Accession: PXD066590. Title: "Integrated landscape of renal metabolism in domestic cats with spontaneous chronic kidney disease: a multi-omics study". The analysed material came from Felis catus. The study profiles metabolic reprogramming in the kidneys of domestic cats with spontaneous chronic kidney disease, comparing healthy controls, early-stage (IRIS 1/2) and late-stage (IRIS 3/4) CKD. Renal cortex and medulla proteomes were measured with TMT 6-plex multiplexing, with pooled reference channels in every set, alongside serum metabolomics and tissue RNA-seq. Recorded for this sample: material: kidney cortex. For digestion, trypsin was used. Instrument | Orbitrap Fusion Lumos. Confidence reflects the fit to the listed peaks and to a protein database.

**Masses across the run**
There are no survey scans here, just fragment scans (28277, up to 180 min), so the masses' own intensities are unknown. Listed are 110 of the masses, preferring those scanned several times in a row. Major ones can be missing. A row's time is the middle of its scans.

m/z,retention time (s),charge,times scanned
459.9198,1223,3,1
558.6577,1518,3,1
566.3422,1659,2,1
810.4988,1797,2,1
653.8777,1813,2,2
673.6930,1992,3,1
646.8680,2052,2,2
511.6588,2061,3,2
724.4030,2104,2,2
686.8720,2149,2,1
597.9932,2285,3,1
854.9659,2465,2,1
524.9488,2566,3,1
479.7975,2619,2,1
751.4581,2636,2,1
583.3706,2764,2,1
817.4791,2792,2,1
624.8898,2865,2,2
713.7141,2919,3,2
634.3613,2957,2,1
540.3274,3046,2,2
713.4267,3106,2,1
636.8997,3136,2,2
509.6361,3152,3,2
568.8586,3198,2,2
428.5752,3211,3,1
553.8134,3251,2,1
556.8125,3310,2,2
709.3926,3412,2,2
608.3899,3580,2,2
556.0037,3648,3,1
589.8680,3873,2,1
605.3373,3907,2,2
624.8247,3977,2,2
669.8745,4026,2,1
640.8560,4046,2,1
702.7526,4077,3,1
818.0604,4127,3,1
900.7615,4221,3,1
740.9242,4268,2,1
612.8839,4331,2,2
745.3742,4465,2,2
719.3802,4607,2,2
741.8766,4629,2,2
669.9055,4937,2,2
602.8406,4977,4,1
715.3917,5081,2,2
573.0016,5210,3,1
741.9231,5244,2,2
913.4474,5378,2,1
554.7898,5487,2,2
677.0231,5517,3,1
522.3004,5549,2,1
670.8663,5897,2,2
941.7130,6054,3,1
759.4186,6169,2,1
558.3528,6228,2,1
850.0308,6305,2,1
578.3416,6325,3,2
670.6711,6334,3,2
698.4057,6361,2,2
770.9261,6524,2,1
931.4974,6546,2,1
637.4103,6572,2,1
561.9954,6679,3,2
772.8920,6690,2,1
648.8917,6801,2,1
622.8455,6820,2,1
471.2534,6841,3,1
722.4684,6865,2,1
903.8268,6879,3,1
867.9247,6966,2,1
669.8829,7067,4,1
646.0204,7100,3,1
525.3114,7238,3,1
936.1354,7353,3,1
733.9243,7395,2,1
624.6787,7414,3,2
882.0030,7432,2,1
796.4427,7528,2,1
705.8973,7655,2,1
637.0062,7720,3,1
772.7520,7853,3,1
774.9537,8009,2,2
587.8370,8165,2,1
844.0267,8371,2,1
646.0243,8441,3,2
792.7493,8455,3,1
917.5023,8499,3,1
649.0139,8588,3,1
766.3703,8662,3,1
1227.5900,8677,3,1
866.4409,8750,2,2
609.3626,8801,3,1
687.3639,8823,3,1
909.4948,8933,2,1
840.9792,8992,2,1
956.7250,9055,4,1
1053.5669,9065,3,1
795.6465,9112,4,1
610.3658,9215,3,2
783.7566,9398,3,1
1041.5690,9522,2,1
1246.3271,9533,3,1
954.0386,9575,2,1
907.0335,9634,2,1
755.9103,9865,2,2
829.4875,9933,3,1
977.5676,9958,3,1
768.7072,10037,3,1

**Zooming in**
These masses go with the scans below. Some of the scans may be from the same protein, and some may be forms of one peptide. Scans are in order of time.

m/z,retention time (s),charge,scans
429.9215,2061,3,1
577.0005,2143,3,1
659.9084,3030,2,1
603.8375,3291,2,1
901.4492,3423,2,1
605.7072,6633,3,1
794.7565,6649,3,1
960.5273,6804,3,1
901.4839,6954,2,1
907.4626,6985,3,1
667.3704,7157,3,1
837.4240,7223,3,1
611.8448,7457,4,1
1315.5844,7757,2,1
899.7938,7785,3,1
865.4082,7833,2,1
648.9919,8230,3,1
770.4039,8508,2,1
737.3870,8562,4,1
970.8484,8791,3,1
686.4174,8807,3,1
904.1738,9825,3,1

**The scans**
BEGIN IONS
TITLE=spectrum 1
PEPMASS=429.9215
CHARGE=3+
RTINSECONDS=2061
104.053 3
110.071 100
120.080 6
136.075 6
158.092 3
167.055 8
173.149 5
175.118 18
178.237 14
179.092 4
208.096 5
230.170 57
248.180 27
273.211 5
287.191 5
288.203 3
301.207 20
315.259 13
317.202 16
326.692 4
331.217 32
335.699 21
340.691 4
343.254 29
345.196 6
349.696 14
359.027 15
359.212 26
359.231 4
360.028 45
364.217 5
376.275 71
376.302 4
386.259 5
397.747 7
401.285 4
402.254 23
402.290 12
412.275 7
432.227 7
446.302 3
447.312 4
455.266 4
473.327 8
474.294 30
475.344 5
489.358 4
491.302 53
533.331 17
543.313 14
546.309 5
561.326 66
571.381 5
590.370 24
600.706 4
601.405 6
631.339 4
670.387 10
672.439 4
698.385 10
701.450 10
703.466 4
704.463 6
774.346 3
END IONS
Labelled peaks: 376.28 y1 +K(tmt), 491.30 y2 +D, 590.37 y3 +V, 364.22 y4^2+ +H, 343.25 b1 +(tmt)-L, 474.29 b2 +M, 561.33 b3 +S, 698.39 b4 +H, 349.70 b4^2+, 543.31 b3-H2O, 340.69 b4-H2O^2+, 315.26 a1, 446.30 a2, 533.33 a3, 670.39 a4, 104.05 immonium M, 110.07 immonium H, 230.17 tag ion
Candidates, best first:
* (tmt)-LMSHVDK(tmt) (confidence 99%)

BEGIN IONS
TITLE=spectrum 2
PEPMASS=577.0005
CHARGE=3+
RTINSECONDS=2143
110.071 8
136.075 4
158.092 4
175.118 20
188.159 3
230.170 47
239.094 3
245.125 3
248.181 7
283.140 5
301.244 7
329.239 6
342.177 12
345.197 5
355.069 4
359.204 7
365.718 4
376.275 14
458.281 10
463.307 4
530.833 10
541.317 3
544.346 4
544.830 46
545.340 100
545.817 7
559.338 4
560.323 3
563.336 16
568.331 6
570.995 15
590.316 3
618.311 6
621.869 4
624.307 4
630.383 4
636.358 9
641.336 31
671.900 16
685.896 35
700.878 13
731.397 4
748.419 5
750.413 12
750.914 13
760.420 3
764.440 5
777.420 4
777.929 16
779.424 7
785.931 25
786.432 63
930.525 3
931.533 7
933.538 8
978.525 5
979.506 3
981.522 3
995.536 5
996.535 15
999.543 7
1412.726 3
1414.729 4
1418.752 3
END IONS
Labelled peaks: 175.12 y1 +R, 359.20 y3 +PS, 641.34 y6 +PGQ, 636.36 y9^2+ +C(cam)LK(tmt), 700.88 y10^2+ +E, 329.24 b1 +(tmt)-V, 458.28 b2 +E, 618.31 b3 +C(cam), 731.40 b4 +L, 544.83 b5^2+ +K(tmt), 621.87 b7^2+ +PG, 685.90 b8^2+ +Q, 158.09 y1-NH3, 245.13 y2-NH3, 342.18 y3-NH3, 624.31 y6-NH3, 301.24 a1, 590.32 a3, 571.00 precursor-H2O^3+, 283.14 int(PGQ), 760.42 int(EC(cam)LK(tmt)), 230.17 tag ion
Candidates, best first:
* (tmt)-VEC(cam)LK(tmt)PGQPSR (confidence 99%)

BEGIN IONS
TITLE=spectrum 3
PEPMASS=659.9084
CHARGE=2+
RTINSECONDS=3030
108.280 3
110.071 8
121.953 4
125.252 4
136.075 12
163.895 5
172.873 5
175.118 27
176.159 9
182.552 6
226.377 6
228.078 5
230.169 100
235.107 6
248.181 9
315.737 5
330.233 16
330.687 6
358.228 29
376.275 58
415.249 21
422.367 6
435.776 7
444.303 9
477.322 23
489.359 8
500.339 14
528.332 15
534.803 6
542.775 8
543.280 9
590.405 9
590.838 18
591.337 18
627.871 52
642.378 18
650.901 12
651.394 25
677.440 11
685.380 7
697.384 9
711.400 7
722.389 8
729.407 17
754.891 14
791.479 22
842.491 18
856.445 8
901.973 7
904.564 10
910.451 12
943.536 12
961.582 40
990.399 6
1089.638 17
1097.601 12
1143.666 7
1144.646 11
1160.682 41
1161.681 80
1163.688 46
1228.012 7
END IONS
Labelled peaks: 376.28 y1 +K(tmt), 477.32 y2 +T, 590.41 y3 +L, 677.44 y4 +S, 791.48 y5 +N, 904.56 y6 +L, 961.58 y7 +G, 358.23 b1 +(tmt)-Q, 415.25 b2 +G, 528.33 b3 +L, 642.38 b4 +N, 729.41 b5 +S, 842.49 b6 +L, 943.54 b7 +T, 711.40 b5-H2O, 330.23 a1, 500.34 a3, 650.90 precursor-H2O^2+, 651.39 precursor-NH3^2+, 230.17 tag ion
Candidates, best first:
* (tmt)-QGLNSLTK(tmt) (confidence 99%)

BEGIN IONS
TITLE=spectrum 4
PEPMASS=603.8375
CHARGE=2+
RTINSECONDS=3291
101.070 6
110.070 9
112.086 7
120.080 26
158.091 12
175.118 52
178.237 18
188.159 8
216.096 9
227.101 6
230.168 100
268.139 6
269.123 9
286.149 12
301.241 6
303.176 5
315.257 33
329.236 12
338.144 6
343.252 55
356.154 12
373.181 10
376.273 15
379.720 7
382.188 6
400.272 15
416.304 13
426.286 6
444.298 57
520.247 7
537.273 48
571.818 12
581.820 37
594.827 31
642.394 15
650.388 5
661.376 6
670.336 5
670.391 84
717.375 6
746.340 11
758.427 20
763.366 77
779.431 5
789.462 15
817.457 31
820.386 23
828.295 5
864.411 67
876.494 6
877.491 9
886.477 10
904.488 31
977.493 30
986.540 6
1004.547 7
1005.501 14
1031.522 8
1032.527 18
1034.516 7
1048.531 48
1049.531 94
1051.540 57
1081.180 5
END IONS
Labelled peaks: 175.12 y1 +R, 303.18 y2 +Q, 537.27 y4 +FS, 763.37 y6 +PE, 382.19 y6^2+, 864.41 y7 +T, 343.25 b1 +(tmt)-L, 444.30 b2 +T, 670.39 b4 +PE, 817.46 b5 +F, 904.49 b6 +S, 158.09 y1-NH3, 286.15 y2-NH3, 373.18 y3-NH3, 520.25 y4-NH3, 746.34 y6-NH3, 426.29 b2-H2O, 886.48 b6-H2O, 315.26 a1, 416.30 a2, 642.39 a4, 789.46 a5, 876.49 a6, 594.83 precursor-H2O^2+, 216.10 int(SQ), 227.10 int(PE), 101.07 immonium Q, 112.09 immonium R-NH3, 120.08 immonium F, 230.17 tag ion
Candidates, best first:
* (tmt)-LTPEFSQR (confidence 99%)

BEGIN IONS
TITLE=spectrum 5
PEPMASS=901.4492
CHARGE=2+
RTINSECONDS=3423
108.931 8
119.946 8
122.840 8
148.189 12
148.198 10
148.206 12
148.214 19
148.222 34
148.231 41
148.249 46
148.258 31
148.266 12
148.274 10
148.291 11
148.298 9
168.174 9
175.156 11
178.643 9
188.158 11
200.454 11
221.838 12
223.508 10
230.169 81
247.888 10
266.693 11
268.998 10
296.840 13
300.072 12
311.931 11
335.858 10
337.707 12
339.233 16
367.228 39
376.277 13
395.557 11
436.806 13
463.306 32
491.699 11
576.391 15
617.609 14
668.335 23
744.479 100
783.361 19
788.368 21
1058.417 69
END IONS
Labelled peaks: 376.28 y1 +K(tmt), 463.31 y2 +S, 576.39 y3 +L, 744.48 y5 +PA, 367.23 b1 +(tmt)-H, 668.34 b3 +WD, 783.36 b4 +D, 1058.42 b6 +C(cam)D, 339.23 a1, 230.17 tag ion
Candidates, best first:
* (tmt)-HWDDC(cam)DPALSK(tmt) (confidence 99%)

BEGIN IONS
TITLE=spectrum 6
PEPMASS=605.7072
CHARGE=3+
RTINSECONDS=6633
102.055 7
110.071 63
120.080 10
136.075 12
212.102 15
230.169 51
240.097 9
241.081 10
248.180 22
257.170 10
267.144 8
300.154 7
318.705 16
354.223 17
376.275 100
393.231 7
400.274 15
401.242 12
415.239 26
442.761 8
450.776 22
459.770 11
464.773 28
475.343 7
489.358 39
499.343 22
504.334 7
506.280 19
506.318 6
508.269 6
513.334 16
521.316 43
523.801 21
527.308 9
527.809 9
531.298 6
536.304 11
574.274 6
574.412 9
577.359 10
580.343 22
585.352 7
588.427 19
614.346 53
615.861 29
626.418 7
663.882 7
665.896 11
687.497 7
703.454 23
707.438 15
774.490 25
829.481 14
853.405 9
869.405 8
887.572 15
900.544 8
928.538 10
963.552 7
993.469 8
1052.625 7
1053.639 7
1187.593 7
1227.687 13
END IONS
Labelled peaks: 376.28 y1 +K(tmt), 489.36 y2 +I, 588.43 y3 +V, 703.45 y4 +D, 774.49 y5 +A, 887.57 y6 +L, 415.24 b5^2+, 928.54 b6 +V, 464.77 b6^2+, 521.32 b7^2+ +L, 1227.69 b9 +AD, 614.35 b9^2+, 663.88 b10^2+ +V, 900.54 a6, 300.15 int(LAD), 102.06 immonium E, 230.17 tag ion
Candidates, best first:
* (tmt)-REVNTVLADVIK(tmt) (confidence 99%)

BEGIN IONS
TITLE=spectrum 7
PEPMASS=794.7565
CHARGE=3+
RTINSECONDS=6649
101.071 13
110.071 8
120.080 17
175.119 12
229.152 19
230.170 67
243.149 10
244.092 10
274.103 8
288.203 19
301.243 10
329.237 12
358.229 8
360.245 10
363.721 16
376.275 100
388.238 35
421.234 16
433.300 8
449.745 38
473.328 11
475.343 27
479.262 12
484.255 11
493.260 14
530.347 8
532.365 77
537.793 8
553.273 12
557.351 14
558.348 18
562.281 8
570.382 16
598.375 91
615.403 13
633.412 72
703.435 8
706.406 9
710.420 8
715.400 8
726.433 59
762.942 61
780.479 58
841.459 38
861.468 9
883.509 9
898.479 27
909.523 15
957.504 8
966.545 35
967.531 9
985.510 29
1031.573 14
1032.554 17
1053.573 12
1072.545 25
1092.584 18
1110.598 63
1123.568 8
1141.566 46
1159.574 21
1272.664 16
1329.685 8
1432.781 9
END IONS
Labelled peaks: 376.28 y1 +K(tmt), 475.34 y2 +V, 532.37 y3 +G, 633.41 y4 +T, 780.48 y5 +F, 909.52 y6 +E, 966.55 y7 +G, 1053.57 y8 +S, 1110.60 y9 +G, 388.24 b2 +(tmt)-GT, 598.38 b4 +PI, 726.43 b5 +Q, 841.46 b6 +D, 898.48 b7 +G, 985.51 b8 +S, 1072.55 b9 +S, 1159.57 b10 +S, 1272.66 b11 +L, 1329.69 b12 +G, 615.40 y4-H2O, 1092.58 y9-H2O, 1141.57 b10-H2O, 360.25 a2, 570.38 a4, 244.09 int(QD), 274.10 int(SGE), 101.07 immonium Q, 120.08 immonium F, 230.17 tag ion
Candidates, best first:
* (tmt)-GTPIQDGSSSLGSGEFTGVK(tmt) (confidence 99%)

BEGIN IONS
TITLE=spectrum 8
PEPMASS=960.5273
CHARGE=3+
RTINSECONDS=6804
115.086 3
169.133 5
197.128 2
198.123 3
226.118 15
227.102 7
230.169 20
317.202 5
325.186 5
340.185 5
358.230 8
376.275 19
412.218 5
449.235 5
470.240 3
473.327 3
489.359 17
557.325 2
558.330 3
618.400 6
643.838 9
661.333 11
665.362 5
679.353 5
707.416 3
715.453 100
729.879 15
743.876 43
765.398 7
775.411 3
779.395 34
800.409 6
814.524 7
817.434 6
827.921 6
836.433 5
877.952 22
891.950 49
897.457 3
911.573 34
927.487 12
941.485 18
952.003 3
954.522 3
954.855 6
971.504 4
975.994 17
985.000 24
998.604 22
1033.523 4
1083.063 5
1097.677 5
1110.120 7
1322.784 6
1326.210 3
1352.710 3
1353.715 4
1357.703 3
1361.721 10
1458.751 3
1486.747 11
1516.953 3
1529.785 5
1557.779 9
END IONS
Labelled peaks: 376.28 y1 +K(tmt), 489.36 y2 +L, 618.40 y3 +E, 715.45 y4 +P, 358.23 y4^2+, 814.52 y5 +V, 911.57 y6 +P, 998.60 y7 +S, 1097.68 y8 +V, 1322.78 y10 +PQ, 1110.12 y18^2+, 317.20 b1 +(tmt)-S, 661.33 b4 +QTD, 817.43 b5 +R, 643.84 b9^2+, 1357.70 b10 +A, 679.35 b10^2+, 1486.75 b11 +E, 743.88 b11^2+, 1557.78 b12 +A, 779.40 b12^2+, 827.92 b13^2+ +P, 891.95 b14^2+ +Q, 941.49 b15^2+ +V, 985.00 b16^2+ +S, 1033.52 b17^2+ +P, 1083.06 b18^2+ +V, 800.41 b5-NH3, 897.46 b6-NH3, 449.24 b6-NH3^2+, 975.99 b16-H2O^2+, 1458.75 a11, 1529.79 a12, 954.52 precursor-H2O^3+, 954.86 precursor-NH3^3+, 169.13 int(PV-CO), 197.13 int(PV), 198.12 int(PQ-CO), 226.12 int(PQ), 227.10 int(PE), 325.19 int(PQV), 340.19 int(PEL), 412.22 int(PQVS), 470.24 int(PPFQ), 230.17 tag ion
Candidates, best first:
* (tmt)-SQTDRPPFQAEAPQVSPVPELK(tmt) (confidence 99%)

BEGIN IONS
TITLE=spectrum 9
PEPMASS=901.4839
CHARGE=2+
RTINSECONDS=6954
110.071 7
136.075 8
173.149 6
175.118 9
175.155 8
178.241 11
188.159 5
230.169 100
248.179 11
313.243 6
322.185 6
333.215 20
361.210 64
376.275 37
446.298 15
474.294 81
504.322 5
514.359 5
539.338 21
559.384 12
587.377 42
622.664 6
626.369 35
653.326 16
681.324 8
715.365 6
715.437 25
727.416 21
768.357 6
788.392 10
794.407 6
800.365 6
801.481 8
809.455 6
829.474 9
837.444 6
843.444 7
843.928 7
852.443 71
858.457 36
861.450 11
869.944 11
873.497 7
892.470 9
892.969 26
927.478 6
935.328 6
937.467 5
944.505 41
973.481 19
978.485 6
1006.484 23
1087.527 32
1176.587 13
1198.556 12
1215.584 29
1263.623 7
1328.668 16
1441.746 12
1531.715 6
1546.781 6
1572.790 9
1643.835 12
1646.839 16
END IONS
Labelled peaks: 376.28 y1 +K(tmt), 539.34 y2 +Y, 626.37 y3 +S, 727.42 y4 +T, 858.46 y5 +M, 973.48 y6 +D, 1087.53 y7 +N, 1215.58 y8 +Q, 1328.67 y9 +I, 1441.75 y10 +L, 361.21 b1 +(tmt)-M, 474.29 b2 +L, 587.38 b3 +I, 715.44 b4 +Q, 829.47 b5 +N, 944.51 b6 +D, 1176.59 b8 +MT, 1263.62 b9 +S, 1198.56 y8-NH3, 927.48 b6-NH3, 333.22 a1, 446.30 a2, 559.38 a3, 801.48 a5, 892.47 precursor-H2O^2+, 892.97 precursor-NH3^2+, 136.08 immonium Y, 230.17 tag ion
Candidates, best first:
* (tmt)-MLIQNDMTSYK(tmt) (confidence 99%)

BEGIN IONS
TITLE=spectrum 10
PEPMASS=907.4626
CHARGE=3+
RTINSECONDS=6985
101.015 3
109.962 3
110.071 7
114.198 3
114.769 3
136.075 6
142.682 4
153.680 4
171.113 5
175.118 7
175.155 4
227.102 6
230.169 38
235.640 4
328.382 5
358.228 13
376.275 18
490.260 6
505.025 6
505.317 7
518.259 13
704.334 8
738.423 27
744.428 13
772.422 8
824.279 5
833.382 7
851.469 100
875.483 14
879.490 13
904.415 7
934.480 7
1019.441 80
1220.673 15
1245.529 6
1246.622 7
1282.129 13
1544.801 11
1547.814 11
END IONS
Labelled peaks: 376.28 y1 +K(tmt), 505.32 y2 +E, 1220.67 y9, 738.42 y11^2+ +VR, 851.47 y13^2+ +PE, 358.23 b1 +(tmt)-Q, 518.26 b2 +C(cam), 704.33 b3 +W, 833.38 b4 +E, 904.42 b5 +A, 1019.44 b6 +D, 1245.53 b8 +PE, 490.26 a2, 171.11 int(GI), 227.10 int(PE), 230.17 tag ion
Candidates, best first:
* (tmt)-QC(cam)WEADPEVRPTFAGIEEK(tmt) (confidence 99%)

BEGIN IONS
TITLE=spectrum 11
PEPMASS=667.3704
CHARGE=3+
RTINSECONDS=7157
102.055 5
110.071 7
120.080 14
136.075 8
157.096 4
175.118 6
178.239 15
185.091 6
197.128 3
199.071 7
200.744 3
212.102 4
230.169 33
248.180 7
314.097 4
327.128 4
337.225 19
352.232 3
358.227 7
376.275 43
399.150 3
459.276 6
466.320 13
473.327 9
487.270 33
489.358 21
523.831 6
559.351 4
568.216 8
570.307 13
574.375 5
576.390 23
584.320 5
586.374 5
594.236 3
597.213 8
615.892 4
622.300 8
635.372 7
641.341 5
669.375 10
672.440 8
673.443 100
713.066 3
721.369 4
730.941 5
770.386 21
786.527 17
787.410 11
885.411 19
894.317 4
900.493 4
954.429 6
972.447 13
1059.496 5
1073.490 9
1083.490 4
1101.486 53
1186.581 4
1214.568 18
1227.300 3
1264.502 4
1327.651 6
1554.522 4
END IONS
Labelled peaks: 376.28 y1 +K(tmt), 489.36 y2 +L, 576.39 y3 +S, 673.44 y4 +P, 337.23 y4^2+, 786.53 y5 +L, 358.23 b1 +(tmt)-Q, 487.27 b2 +E, 584.32 b3 +P, 641.34 b4 +G, 770.39 b5 +E, 885.41 b6 +N(deam), 972.45 b7 +S, 1101.49 b8 +E, 1214.57 b9 +I, 1327.65 b10 +L, 954.43 b7-H2O, 459.28 a2, 1073.49 a8, 1186.58 a9, 157.10 int(PS-CO), 185.09 int(PS), 399.15 int(PGEN(deam)), 102.06 immonium E, 230.17 tag ion
Candidates, best first:
* (tmt)-QEPGEN(deam)SEILPSLK(tmt) (confidence 99%)

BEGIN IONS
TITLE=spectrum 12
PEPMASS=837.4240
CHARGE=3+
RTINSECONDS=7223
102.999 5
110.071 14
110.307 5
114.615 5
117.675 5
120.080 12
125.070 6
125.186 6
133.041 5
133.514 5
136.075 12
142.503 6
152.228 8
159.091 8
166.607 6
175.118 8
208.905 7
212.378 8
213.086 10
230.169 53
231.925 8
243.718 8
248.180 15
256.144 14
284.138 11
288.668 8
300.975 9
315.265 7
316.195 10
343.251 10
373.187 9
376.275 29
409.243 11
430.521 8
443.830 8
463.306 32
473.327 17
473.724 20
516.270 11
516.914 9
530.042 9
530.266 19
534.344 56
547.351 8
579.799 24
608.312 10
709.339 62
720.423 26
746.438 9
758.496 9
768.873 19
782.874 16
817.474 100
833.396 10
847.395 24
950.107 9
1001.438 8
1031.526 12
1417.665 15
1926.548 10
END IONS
Labelled peaks: 376.28 y1 +K(tmt), 463.31 y2 +S, 534.34 y3 +A, 720.42 y4 +W, 817.47 y5 +P, 409.24 y5^2+, 373.19 b4^2+, 473.72 b6^2+ +NS, 530.27 b7^2+ +I, 579.80 b8^2+ +V, 608.31 b9^2+ +G, 1417.67 b11 +SD, 709.34 b11^2+, 782.87 b12^2+ +F, 847.40 b13^2+ +E, 256.14 int(PW-CO), 284.14 int(PW), 120.08 immonium F, 159.09 immonium W, 230.17 tag ion
Candidates, best first:
* (tmt)-DRDENSIVGSDFEPWASK(tmt) (confidence 99%)

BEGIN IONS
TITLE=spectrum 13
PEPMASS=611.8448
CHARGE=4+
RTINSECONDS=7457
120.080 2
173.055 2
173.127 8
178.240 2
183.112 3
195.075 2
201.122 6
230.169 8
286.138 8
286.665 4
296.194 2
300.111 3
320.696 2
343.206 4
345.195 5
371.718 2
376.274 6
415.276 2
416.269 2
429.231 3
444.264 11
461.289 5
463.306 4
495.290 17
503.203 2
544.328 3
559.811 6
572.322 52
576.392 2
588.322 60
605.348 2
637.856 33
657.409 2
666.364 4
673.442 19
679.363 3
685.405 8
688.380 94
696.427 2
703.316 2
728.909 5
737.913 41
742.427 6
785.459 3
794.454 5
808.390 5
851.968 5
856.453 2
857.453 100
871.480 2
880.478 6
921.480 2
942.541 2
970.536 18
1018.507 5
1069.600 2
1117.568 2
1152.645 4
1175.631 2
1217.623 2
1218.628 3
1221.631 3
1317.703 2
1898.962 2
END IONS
Labelled peaks: 376.27 y1 +K(tmt), 463.31 y2 +S, 576.39 y3 +L, 673.44 y4 +P, 415.28 y5^2+ +R, 495.29 y6^2+ +C(cam), 559.81 y7^2+ +E, 1175.63 y8 +G, 588.32 y8^2+, 637.86 y9^2+ +V, 688.38 y10^2+ +T, 737.91 y11^2+ +V, 794.45 y12^2+ +I, 851.97 y13^2+ +D, 880.48 y14^2+ +G, 345.20 b1 +(tmt)-D, 444.26 b2 +V, 572.32 b3 +Q, 685.41 b4 +I, 742.43 b5 +G, 857.45 b6 +D, 970.54 b7 +I, 1069.60 b8 +V, 728.91 y11-H2O^2+, 871.48 y14-H2O^2+, 1152.65 b9-H2O, 416.27 a2, 544.33 a3, 657.41 a4, 942.54 a7, 173.06 int(GD), 173.13 int(VT-CO), 183.11 int(VT-H2O), 201.12 int(VT), 286.14 int(IGD), 429.23 int(DIVT), 503.20 int(GEC(cam)R), 230.17 tag ion
Candidates, best first:
* (tmt)-DVQIGDIVTVGEC(cam)RPLSK(tmt) (confidence 99%)

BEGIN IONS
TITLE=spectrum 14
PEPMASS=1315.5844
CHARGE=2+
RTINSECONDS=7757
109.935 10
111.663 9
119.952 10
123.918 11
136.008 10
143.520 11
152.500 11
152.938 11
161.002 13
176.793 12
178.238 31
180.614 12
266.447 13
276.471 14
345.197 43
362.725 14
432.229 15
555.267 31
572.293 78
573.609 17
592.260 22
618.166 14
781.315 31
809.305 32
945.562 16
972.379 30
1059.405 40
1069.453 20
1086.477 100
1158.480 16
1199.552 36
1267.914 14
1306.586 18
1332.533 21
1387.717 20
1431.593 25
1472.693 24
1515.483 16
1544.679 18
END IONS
Labelled peaks: 572.29 y4, 1086.48 y9, 1199.55 y10 +L, 1472.69 y13 +SSV, 345.20 b1 +(tmt)-D, 432.23 b2 +S, 592.26 b3 +C(cam), 809.31 b5 +GC(cam), 972.38 b6 +Y, 1059.41 b7 +S, 1158.48 b8 +V, 1332.53 b10 +SS, 1431.59 b11 +V, 1544.68 b12 +L, 555.27 y4-NH3, 1069.45 y9-NH3, 781.32 a5, 1306.59 precursor-H2O^2+
Candidates, best first:
* (tmt)-DSC(cam)GC(cam)YSVSSVLPGC(cam)AEPWNR (confidence 99%)

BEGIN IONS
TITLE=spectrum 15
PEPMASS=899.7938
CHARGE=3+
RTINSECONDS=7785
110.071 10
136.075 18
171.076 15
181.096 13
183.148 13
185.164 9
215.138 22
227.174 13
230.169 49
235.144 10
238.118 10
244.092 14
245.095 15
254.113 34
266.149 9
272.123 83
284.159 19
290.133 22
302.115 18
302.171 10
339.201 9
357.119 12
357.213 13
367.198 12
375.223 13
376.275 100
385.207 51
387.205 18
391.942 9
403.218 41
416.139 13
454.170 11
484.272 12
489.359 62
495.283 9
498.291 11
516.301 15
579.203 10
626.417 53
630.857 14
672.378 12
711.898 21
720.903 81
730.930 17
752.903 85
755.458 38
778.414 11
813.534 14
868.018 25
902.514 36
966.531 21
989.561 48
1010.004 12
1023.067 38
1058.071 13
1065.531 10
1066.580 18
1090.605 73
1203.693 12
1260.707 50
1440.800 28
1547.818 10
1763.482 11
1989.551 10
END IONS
Labelled peaks: 376.28 y1 +K(tmt), 489.36 y2 +L, 626.42 y3 +H, 755.46 y4 +E, 989.56 y6 +SF, 495.28 y6^2+, 1090.61 y7 +T, 1203.69 y8 +L, 1260.71 y9 +G, 630.86 y9^2+, 752.90 y11^2+ +PM(ox), 290.13 b3 +TST, 403.22 b4 +L, 516.30 b5 +I, 1440.80 y11-CH4SO, 720.90 y11-CH4SO^2+, 171.08 b2-H2O, 272.12 b3-H2O, 385.21 b4-H2O, 498.29 b5-H2O, 375.22 a4, 215.14 int(TL), 227.17 int(LI), 244.09 int(DQ), 245.10 int(PM(ox)), 284.16 int(STL-H2O), 302.12 int(PM(ox)G), 302.17 int(STL), 416.14 int(GDQD), 110.07 immonium H, 136.08 immonium Y, 230.17 tag ion
Candidates, best first:
* TSTLIVYGDQDPM(ox)GLTSFEHLK(tmt) (confidence 85%)
* TSTLIVYGDQDP(ox)MGLTSFEHLK(tmt) (confidence 10%)

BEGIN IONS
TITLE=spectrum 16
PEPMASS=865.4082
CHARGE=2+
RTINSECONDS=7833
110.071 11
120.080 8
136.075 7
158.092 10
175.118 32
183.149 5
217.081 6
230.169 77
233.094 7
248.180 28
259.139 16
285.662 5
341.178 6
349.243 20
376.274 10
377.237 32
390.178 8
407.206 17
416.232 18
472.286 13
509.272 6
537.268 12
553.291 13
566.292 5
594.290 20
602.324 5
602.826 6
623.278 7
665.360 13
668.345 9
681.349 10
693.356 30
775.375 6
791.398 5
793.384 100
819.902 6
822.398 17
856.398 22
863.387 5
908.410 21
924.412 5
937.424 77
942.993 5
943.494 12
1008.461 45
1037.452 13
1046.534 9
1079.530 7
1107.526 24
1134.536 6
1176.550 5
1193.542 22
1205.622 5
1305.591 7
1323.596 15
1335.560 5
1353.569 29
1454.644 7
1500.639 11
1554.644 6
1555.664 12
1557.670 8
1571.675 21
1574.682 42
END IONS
Labelled peaks: 175.12 y1 +R, 407.21 y3 +MT, 623.28 y5 +SE, 793.38 y7 +AV, 908.41 y8 +D, 1037.45 y9 +E, 1193.54 y11 +GV, 1353.57 y12 +C(cam), 377.24 b1 +(tmt)-F, 537.27 b2 +C(cam), 594.29 b3 +G, 693.36 b4 +V, 822.40 b5 +E, 937.42 b6 +D, 1008.46 b7 +A, 1107.53 b8 +V, 1323.60 b10 +SE, 1454.64 b11 +M, 158.09 y1-NH3, 259.14 y2-NH3, 390.18 y3-NH3, 775.38 y7-H2O, 1335.56 y12-H2O, 1176.55 b9-H2O, 1305.59 b10-H2O, 349.24 a1, 509.27 a2, 566.29 a3, 665.36 a4, 1079.53 a8, 856.40 precursor-H2O^2+, 217.08 int(SE), 233.09 int(MT), 120.08 immonium F, 230.17 tag ion
Candidates, best first:
* (tmt)-FC(cam)GVEDAVSEMTR (confidence 99%)

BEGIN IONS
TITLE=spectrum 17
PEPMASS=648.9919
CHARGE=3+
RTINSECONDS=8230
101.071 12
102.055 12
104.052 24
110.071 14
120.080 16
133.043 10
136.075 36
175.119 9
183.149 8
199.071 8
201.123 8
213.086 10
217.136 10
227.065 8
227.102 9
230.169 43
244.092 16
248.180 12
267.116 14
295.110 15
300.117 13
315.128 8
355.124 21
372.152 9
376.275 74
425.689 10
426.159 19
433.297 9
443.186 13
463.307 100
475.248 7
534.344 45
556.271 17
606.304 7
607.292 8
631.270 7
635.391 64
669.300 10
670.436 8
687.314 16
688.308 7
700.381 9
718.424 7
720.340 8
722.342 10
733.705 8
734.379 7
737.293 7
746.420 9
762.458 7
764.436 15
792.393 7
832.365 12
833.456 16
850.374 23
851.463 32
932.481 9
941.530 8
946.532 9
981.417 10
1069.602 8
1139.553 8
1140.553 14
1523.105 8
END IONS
Labelled peaks: 376.28 y1 +K(tmt), 463.31 y2 +S, 534.34 y3 +A, 635.39 y4 +T, 764.44 y5 +E, 851.46 y6 +S, 606.30 y14^3+, 244.09 b2 +QD, 372.15 b3 +Q, 443.19 b4 +A, 556.27 b5 +I, 687.31 b6 +M, 850.37 b7 +Y, 981.42 b8 +M, 746.42 y5-H2O, 833.46 y6-H2O, 946.53 y7-H2O, 227.07 b2-NH3, 355.12 b3-NH3, 426.16 b4-NH3, 669.30 b6-H2O, 832.37 b7-H2O, 101.07 a1, 201.12 int(LS), 267.12 int(MY-CO), 295.11 int(MY), 315.13 int(DQA), 102.06 immonium E, 104.05 immonium M, 136.08 immonium Y, 230.17 tag ion
Candidates, best first:
* QDQAIMYMLSETASK(tmt) (confidence 99%)

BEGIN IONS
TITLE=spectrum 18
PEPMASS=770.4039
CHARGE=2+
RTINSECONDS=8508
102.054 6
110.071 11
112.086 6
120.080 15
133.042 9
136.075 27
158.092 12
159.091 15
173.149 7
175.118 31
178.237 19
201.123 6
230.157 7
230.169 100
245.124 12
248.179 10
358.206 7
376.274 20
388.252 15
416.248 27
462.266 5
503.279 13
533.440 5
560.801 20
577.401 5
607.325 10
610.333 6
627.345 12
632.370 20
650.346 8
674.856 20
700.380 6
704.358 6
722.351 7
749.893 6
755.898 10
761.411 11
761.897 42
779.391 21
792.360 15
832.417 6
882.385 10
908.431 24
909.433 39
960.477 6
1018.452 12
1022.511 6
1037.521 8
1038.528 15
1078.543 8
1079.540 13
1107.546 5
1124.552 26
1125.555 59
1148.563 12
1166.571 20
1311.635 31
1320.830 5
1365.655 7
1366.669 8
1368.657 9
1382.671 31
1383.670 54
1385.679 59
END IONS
Labelled peaks: 175.12 y1 +R, 462.27 y4 +SLS, 632.37 y6 +LG, 761.41 y7 +E, 1037.52 y9 +FE, 1124.55 y10 +S, 416.25 b1 +(tmt)-W, 503.28 b2 +S, 650.35 b3 +F, 779.39 b4 +E, 908.43 b5 +E, 1078.54 b7 +LG, 158.09 y1-NH3, 245.12 y2-NH3, 358.21 y3-NH3, 388.25 a1, 102.05 immonium E, 112.09 immonium R-NH3, 120.08 immonium F, 159.09 immonium W, 230.17 tag ion
Candidates, best first:
* (tmt)-WSFEELGSLSR (confidence 99%)

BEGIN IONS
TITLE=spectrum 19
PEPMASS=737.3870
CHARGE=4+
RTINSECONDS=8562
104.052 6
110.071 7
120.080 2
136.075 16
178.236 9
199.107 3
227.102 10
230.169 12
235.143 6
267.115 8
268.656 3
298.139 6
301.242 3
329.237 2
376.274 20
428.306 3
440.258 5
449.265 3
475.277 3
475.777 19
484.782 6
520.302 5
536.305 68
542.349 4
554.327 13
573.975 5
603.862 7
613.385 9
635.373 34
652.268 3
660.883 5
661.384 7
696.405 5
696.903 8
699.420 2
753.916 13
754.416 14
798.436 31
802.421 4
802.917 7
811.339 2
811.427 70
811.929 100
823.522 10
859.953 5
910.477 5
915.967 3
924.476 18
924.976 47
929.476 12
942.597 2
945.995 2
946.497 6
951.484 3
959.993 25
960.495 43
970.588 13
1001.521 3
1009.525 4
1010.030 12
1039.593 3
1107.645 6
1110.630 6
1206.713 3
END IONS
Labelled peaks: 376.27 y1 +K(tmt), 536.31 y2 +C(cam), 268.66 y2^2+, 635.37 y3 +V, 798.44 y4 +Y, 929.48 y5 +M, 329.24 b1 +(tmt)-V, 428.31 b2 +V, 542.35 b3 +N, 613.39 b4 +A, 823.52 b6 +PI, 970.59 b7 +F, 1107.65 b8 +H, 554.33 b8^2+, 1206.71 b9 +V, 603.86 b9^2+, 660.88 b10^2+ +N, 696.41 b11^2+ +A, 753.92 b12^2+ +D, 811.43 b13^2+ +D, 859.95 b14^2+ +P, 924.48 b15^2+ +E, 959.99 b16^2+ +A, 1009.53 b17^2+ +V, 802.42 b13-H2O^2+, 802.92 b13-NH3^2+, 915.97 b15-NH3^2+, 951.48 b16-NH3^2+, 301.24 a1, 942.60 a7, 199.11 int(PE-CO), 227.10 int(PE), 298.14 int(PEA), 104.05 immonium M, 110.07 immonium H, 120.08 immonium F, 136.08 immonium Y, 230.17 tag ion, 661.38 b10^2+ M+1, 696.90 b11^2+ M+1, 754.42 b12^2+ M+1, 811.93 b13^2+ M+1, 960.50 b16^2+ M+1
Candidates, best first:
* (tmt)-VVNAPIFHVNADDPEAVMYVC(cam)K(tmt) (confidence 99%)

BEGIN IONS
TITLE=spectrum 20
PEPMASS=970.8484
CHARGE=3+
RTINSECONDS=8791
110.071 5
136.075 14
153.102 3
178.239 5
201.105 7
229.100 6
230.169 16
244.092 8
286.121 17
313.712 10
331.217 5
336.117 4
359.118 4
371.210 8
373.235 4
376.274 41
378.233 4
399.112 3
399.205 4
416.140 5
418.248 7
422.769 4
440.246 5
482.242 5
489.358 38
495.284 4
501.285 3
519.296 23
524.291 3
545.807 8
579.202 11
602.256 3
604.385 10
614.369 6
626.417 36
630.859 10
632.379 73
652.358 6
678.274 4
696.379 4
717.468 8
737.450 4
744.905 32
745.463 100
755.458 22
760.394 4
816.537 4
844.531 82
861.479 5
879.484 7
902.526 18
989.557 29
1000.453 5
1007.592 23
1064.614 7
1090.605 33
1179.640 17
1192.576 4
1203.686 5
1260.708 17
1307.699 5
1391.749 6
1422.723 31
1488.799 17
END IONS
Relative to scan 15, the neutral mass is about 213.16 Da heavier. The peaks in common include scan 15's y3, y4, y6, y6^2+, y7, y8, y9 and y9^2+.
Labelled peaks: 376.27 y1 +K(tmt), 489.36 y2 +L, 626.42 y3 +H, 313.71 y3^2+, 755.46 y4 +E, 378.23 y4^2+, 902.53 y5 +F, 989.56 y6 +S, 495.28 y6^2+, 1090.61 y7 +T, 545.81 y7^2+, 1203.69 y8 +L, 1260.71 y9 +G, 630.86 y9^2+, 1391.75 y10 +M, 696.38 y10^2+, 1488.80 y11 +P, 744.91 y11^2+, 331.22 b1 +(tmt)-T, 418.25 b2 +S, 519.30 b3 +T, 632.38 b4 +L, 745.46 b5 +I, 844.53 b6 +V, 1007.59 b7 +Y, 1064.61 b8 +G, 1179.64 b9 +D, 1307.70 b10 +Q, 1422.72 b11 +D, 737.45 y4-H2O, 501.29 b3-H2O, 614.37 b4-H2O, 604.39 a4, 717.47 a5, 816.54 a6, 201.11 int(PM-CO), 229.10 int(PM), 244.09 int(DQ), 286.12 int(PMG), 336.12 int(YGD), 359.12 int(DQD), 399.21 int(PMGL), 416.14 int(GDQD), 110.07 immonium H, 136.08 immonium Y, 230.17 tag ion
Candidates, best first:
* (tmt)-TSTLIVYGDQDPMGLTSFEHLK(tmt) (confidence 99%)

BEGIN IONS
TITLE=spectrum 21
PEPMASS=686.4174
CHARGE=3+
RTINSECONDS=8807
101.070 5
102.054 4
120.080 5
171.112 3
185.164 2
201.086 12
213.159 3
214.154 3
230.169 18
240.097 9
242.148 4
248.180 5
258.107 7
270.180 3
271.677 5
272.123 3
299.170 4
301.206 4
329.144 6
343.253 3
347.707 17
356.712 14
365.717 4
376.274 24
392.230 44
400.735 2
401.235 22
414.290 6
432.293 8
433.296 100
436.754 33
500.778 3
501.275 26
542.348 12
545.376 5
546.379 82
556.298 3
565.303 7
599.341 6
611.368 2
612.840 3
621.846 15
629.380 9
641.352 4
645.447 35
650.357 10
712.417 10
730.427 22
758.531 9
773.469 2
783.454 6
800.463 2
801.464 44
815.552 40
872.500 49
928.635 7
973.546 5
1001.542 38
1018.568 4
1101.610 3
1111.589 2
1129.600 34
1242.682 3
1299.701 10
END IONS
Labelled peaks: 376.27 y1 +K(tmt), 433.30 y2 +G, 546.38 y3 +L, 645.45 y4 +V, 758.53 y5 +L, 815.55 y6 +G, 928.64 y7 +I, 301.21 b1 +(tmt)-A, 414.29 b2 +L, 542.35 b3 +Q, 629.38 b4 +S, 730.43 b5 +T, 801.46 b6 +A, 872.50 b7 +A, 1001.54 b8 +E, 1129.60 b9 +Q, 1242.68 b10 +I, 1299.70 b11 +G, 611.37 b4-H2O, 712.42 b5-H2O, 783.45 b6-H2O, 1111.59 b9-H2O, 773.47 a6, 973.55 a8, 1101.61 a9, 171.11 int(IG), 185.16 int(LV-CO), 201.09 int(AE), 213.16 int(LV), 214.15 int(LQ-CO), 240.10 int(EQ-H2O), 242.15 int(LQ), 258.11 int(EQ), 270.18 int(GLV), 272.12 int(AAE), 299.17 int(QIG), 329.14 int(AEQ), 101.07 immonium Q, 102.05 immonium E, 230.17 tag ion
Candidates, best first:
* (tmt)-ALQSTAAEQIGLVLGK(tmt) (confidence 99%)

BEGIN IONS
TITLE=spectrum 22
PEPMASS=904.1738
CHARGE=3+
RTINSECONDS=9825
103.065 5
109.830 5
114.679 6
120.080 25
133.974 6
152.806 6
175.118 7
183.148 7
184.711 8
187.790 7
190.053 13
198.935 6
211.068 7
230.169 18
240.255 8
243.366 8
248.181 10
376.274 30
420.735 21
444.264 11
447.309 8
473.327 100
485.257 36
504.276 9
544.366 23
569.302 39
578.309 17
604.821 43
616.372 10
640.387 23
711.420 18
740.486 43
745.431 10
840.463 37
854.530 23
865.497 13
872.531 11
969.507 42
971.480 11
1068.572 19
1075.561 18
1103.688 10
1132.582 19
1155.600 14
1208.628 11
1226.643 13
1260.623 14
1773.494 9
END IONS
Labelled peaks: 376.27 y1 +K(tmt), 473.33 y2 +P, 544.37 y3 +A, 740.49 y5 +PV, 854.53 y6 +N, 444.26 b2 +(tmt)-DV, 640.39 b4 +PV, 711.42 b5 +A, 840.46 b6 +E, 969.51 b7 +E, 1068.57 b8 +V, 1155.60 b9 +S, 1226.64 b10 +A, 1208.63 b10-H2O, 120.08 immonium F, 230.17 tag ion
Candidates, best first:
* (tmt)-DVPVAEEVSALFAGELNPVAPK(tmt) (confidence 99%)

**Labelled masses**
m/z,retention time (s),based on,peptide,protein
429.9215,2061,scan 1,(tmt)-LMSHVDK(tmt),AP3D1
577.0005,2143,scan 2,(tmt)-VEC(cam)LK(tmt)PGQPSR,NID1
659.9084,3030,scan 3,(tmt)-QGLNSLTK(tmt),LANCL1
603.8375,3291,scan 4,(tmt)-LTPEFSQR,LANCL1
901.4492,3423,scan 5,(tmt)-HWDDC(cam)DPALSK(tmt),HRG
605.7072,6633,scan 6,(tmt)-REVNTVLADVIK(tmt),VPS35L
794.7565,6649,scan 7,(tmt)-GTPIQDGSSSLGSGEFTGVK(tmt),EPS15L1
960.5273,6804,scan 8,(tmt)-SQTDRPPFQAEAPQVSPVPELK(tmt),HRG
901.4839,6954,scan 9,(tmt)-MLIQNDMTSYK(tmt),ACSM3
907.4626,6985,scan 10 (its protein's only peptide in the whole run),(tmt)-QC(cam)WEADPEVRPTFAGIEEK(tmt),RIPK1 (rests on one peptide)
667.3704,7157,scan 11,(tmt)-QEPGEN(deam)SEILPSLK(tmt),GPX3
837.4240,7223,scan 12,(tmt)-DRDENSIVGSDFEPWASK(tmt),VPS35L
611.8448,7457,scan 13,(tmt)-DVQIGDIVTVGEC(cam)RPLSK(tmt),RPS11
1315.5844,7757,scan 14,(tmt)-DSC(cam)GC(cam)YSVSSVLPGC(cam)AEPWNR,IgA constant region (A0A291NGR8)
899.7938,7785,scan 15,TSTLIVYGDQDPM(ox)GLTSFEHLK(tmt) (site uncertain),ABHD14B
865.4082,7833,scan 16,(tmt)-FC(cam)GVEDAVSEMTR,PSPH
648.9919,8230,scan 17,QDQAIMYMLSETASK(tmt),GLYAT
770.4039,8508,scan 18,(tmt)-WSFEELGSLSR,ACSM3
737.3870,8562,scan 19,(tmt)-VVNAPIFHVNADDPEAVMYVC(cam)K(tmt),OGDH
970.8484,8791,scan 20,(tmt)-TSTLIVYGDQDPMGLTSFEHLK(tmt),ABHD14B
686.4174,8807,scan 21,(tmt)-ALQSTAAEQIGLVLGK(tmt),COQ8A
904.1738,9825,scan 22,(tmt)-DVPVAEEVSALFAGELNPVAPK(tmt),AP3D1

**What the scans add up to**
- Scans 1 and 22: 2 peptides of AP-3 complex subunit delta domain-containing protein (AP3D1, A0ABI8AS10). These scans cover residues 380-386 and 589-610 of its 1216 residues.
- Scans 3 and 4: 2 peptides of Glutathione S-transferase LANCL1 (LANCL1, A0ABI7Z5W9). These scans cover residues 37-44 and 103-110 of its 408 residues.
- Scans 5 and 8: 2 peptides of Histidine-rich glycoprotein (HRG, A0ABI7ZG80). These scans cover residues 102-112 and 322-343 of its 571 residues.
- Scans 6 and 12: 2 peptides of VPS35 endosomal protein-sorting factor-like (VPS35L, A0ABI7ZDQ0). These scans cover residues 99-116 and 515-526 of its 958 residues.
- Scans 9 and 18: 2 peptides of medium-chain acyl-CoA ligase (ACSM3, A0ABI7Z0V5). These scans cover residues 95-105 and 332-342 of its 586 residues.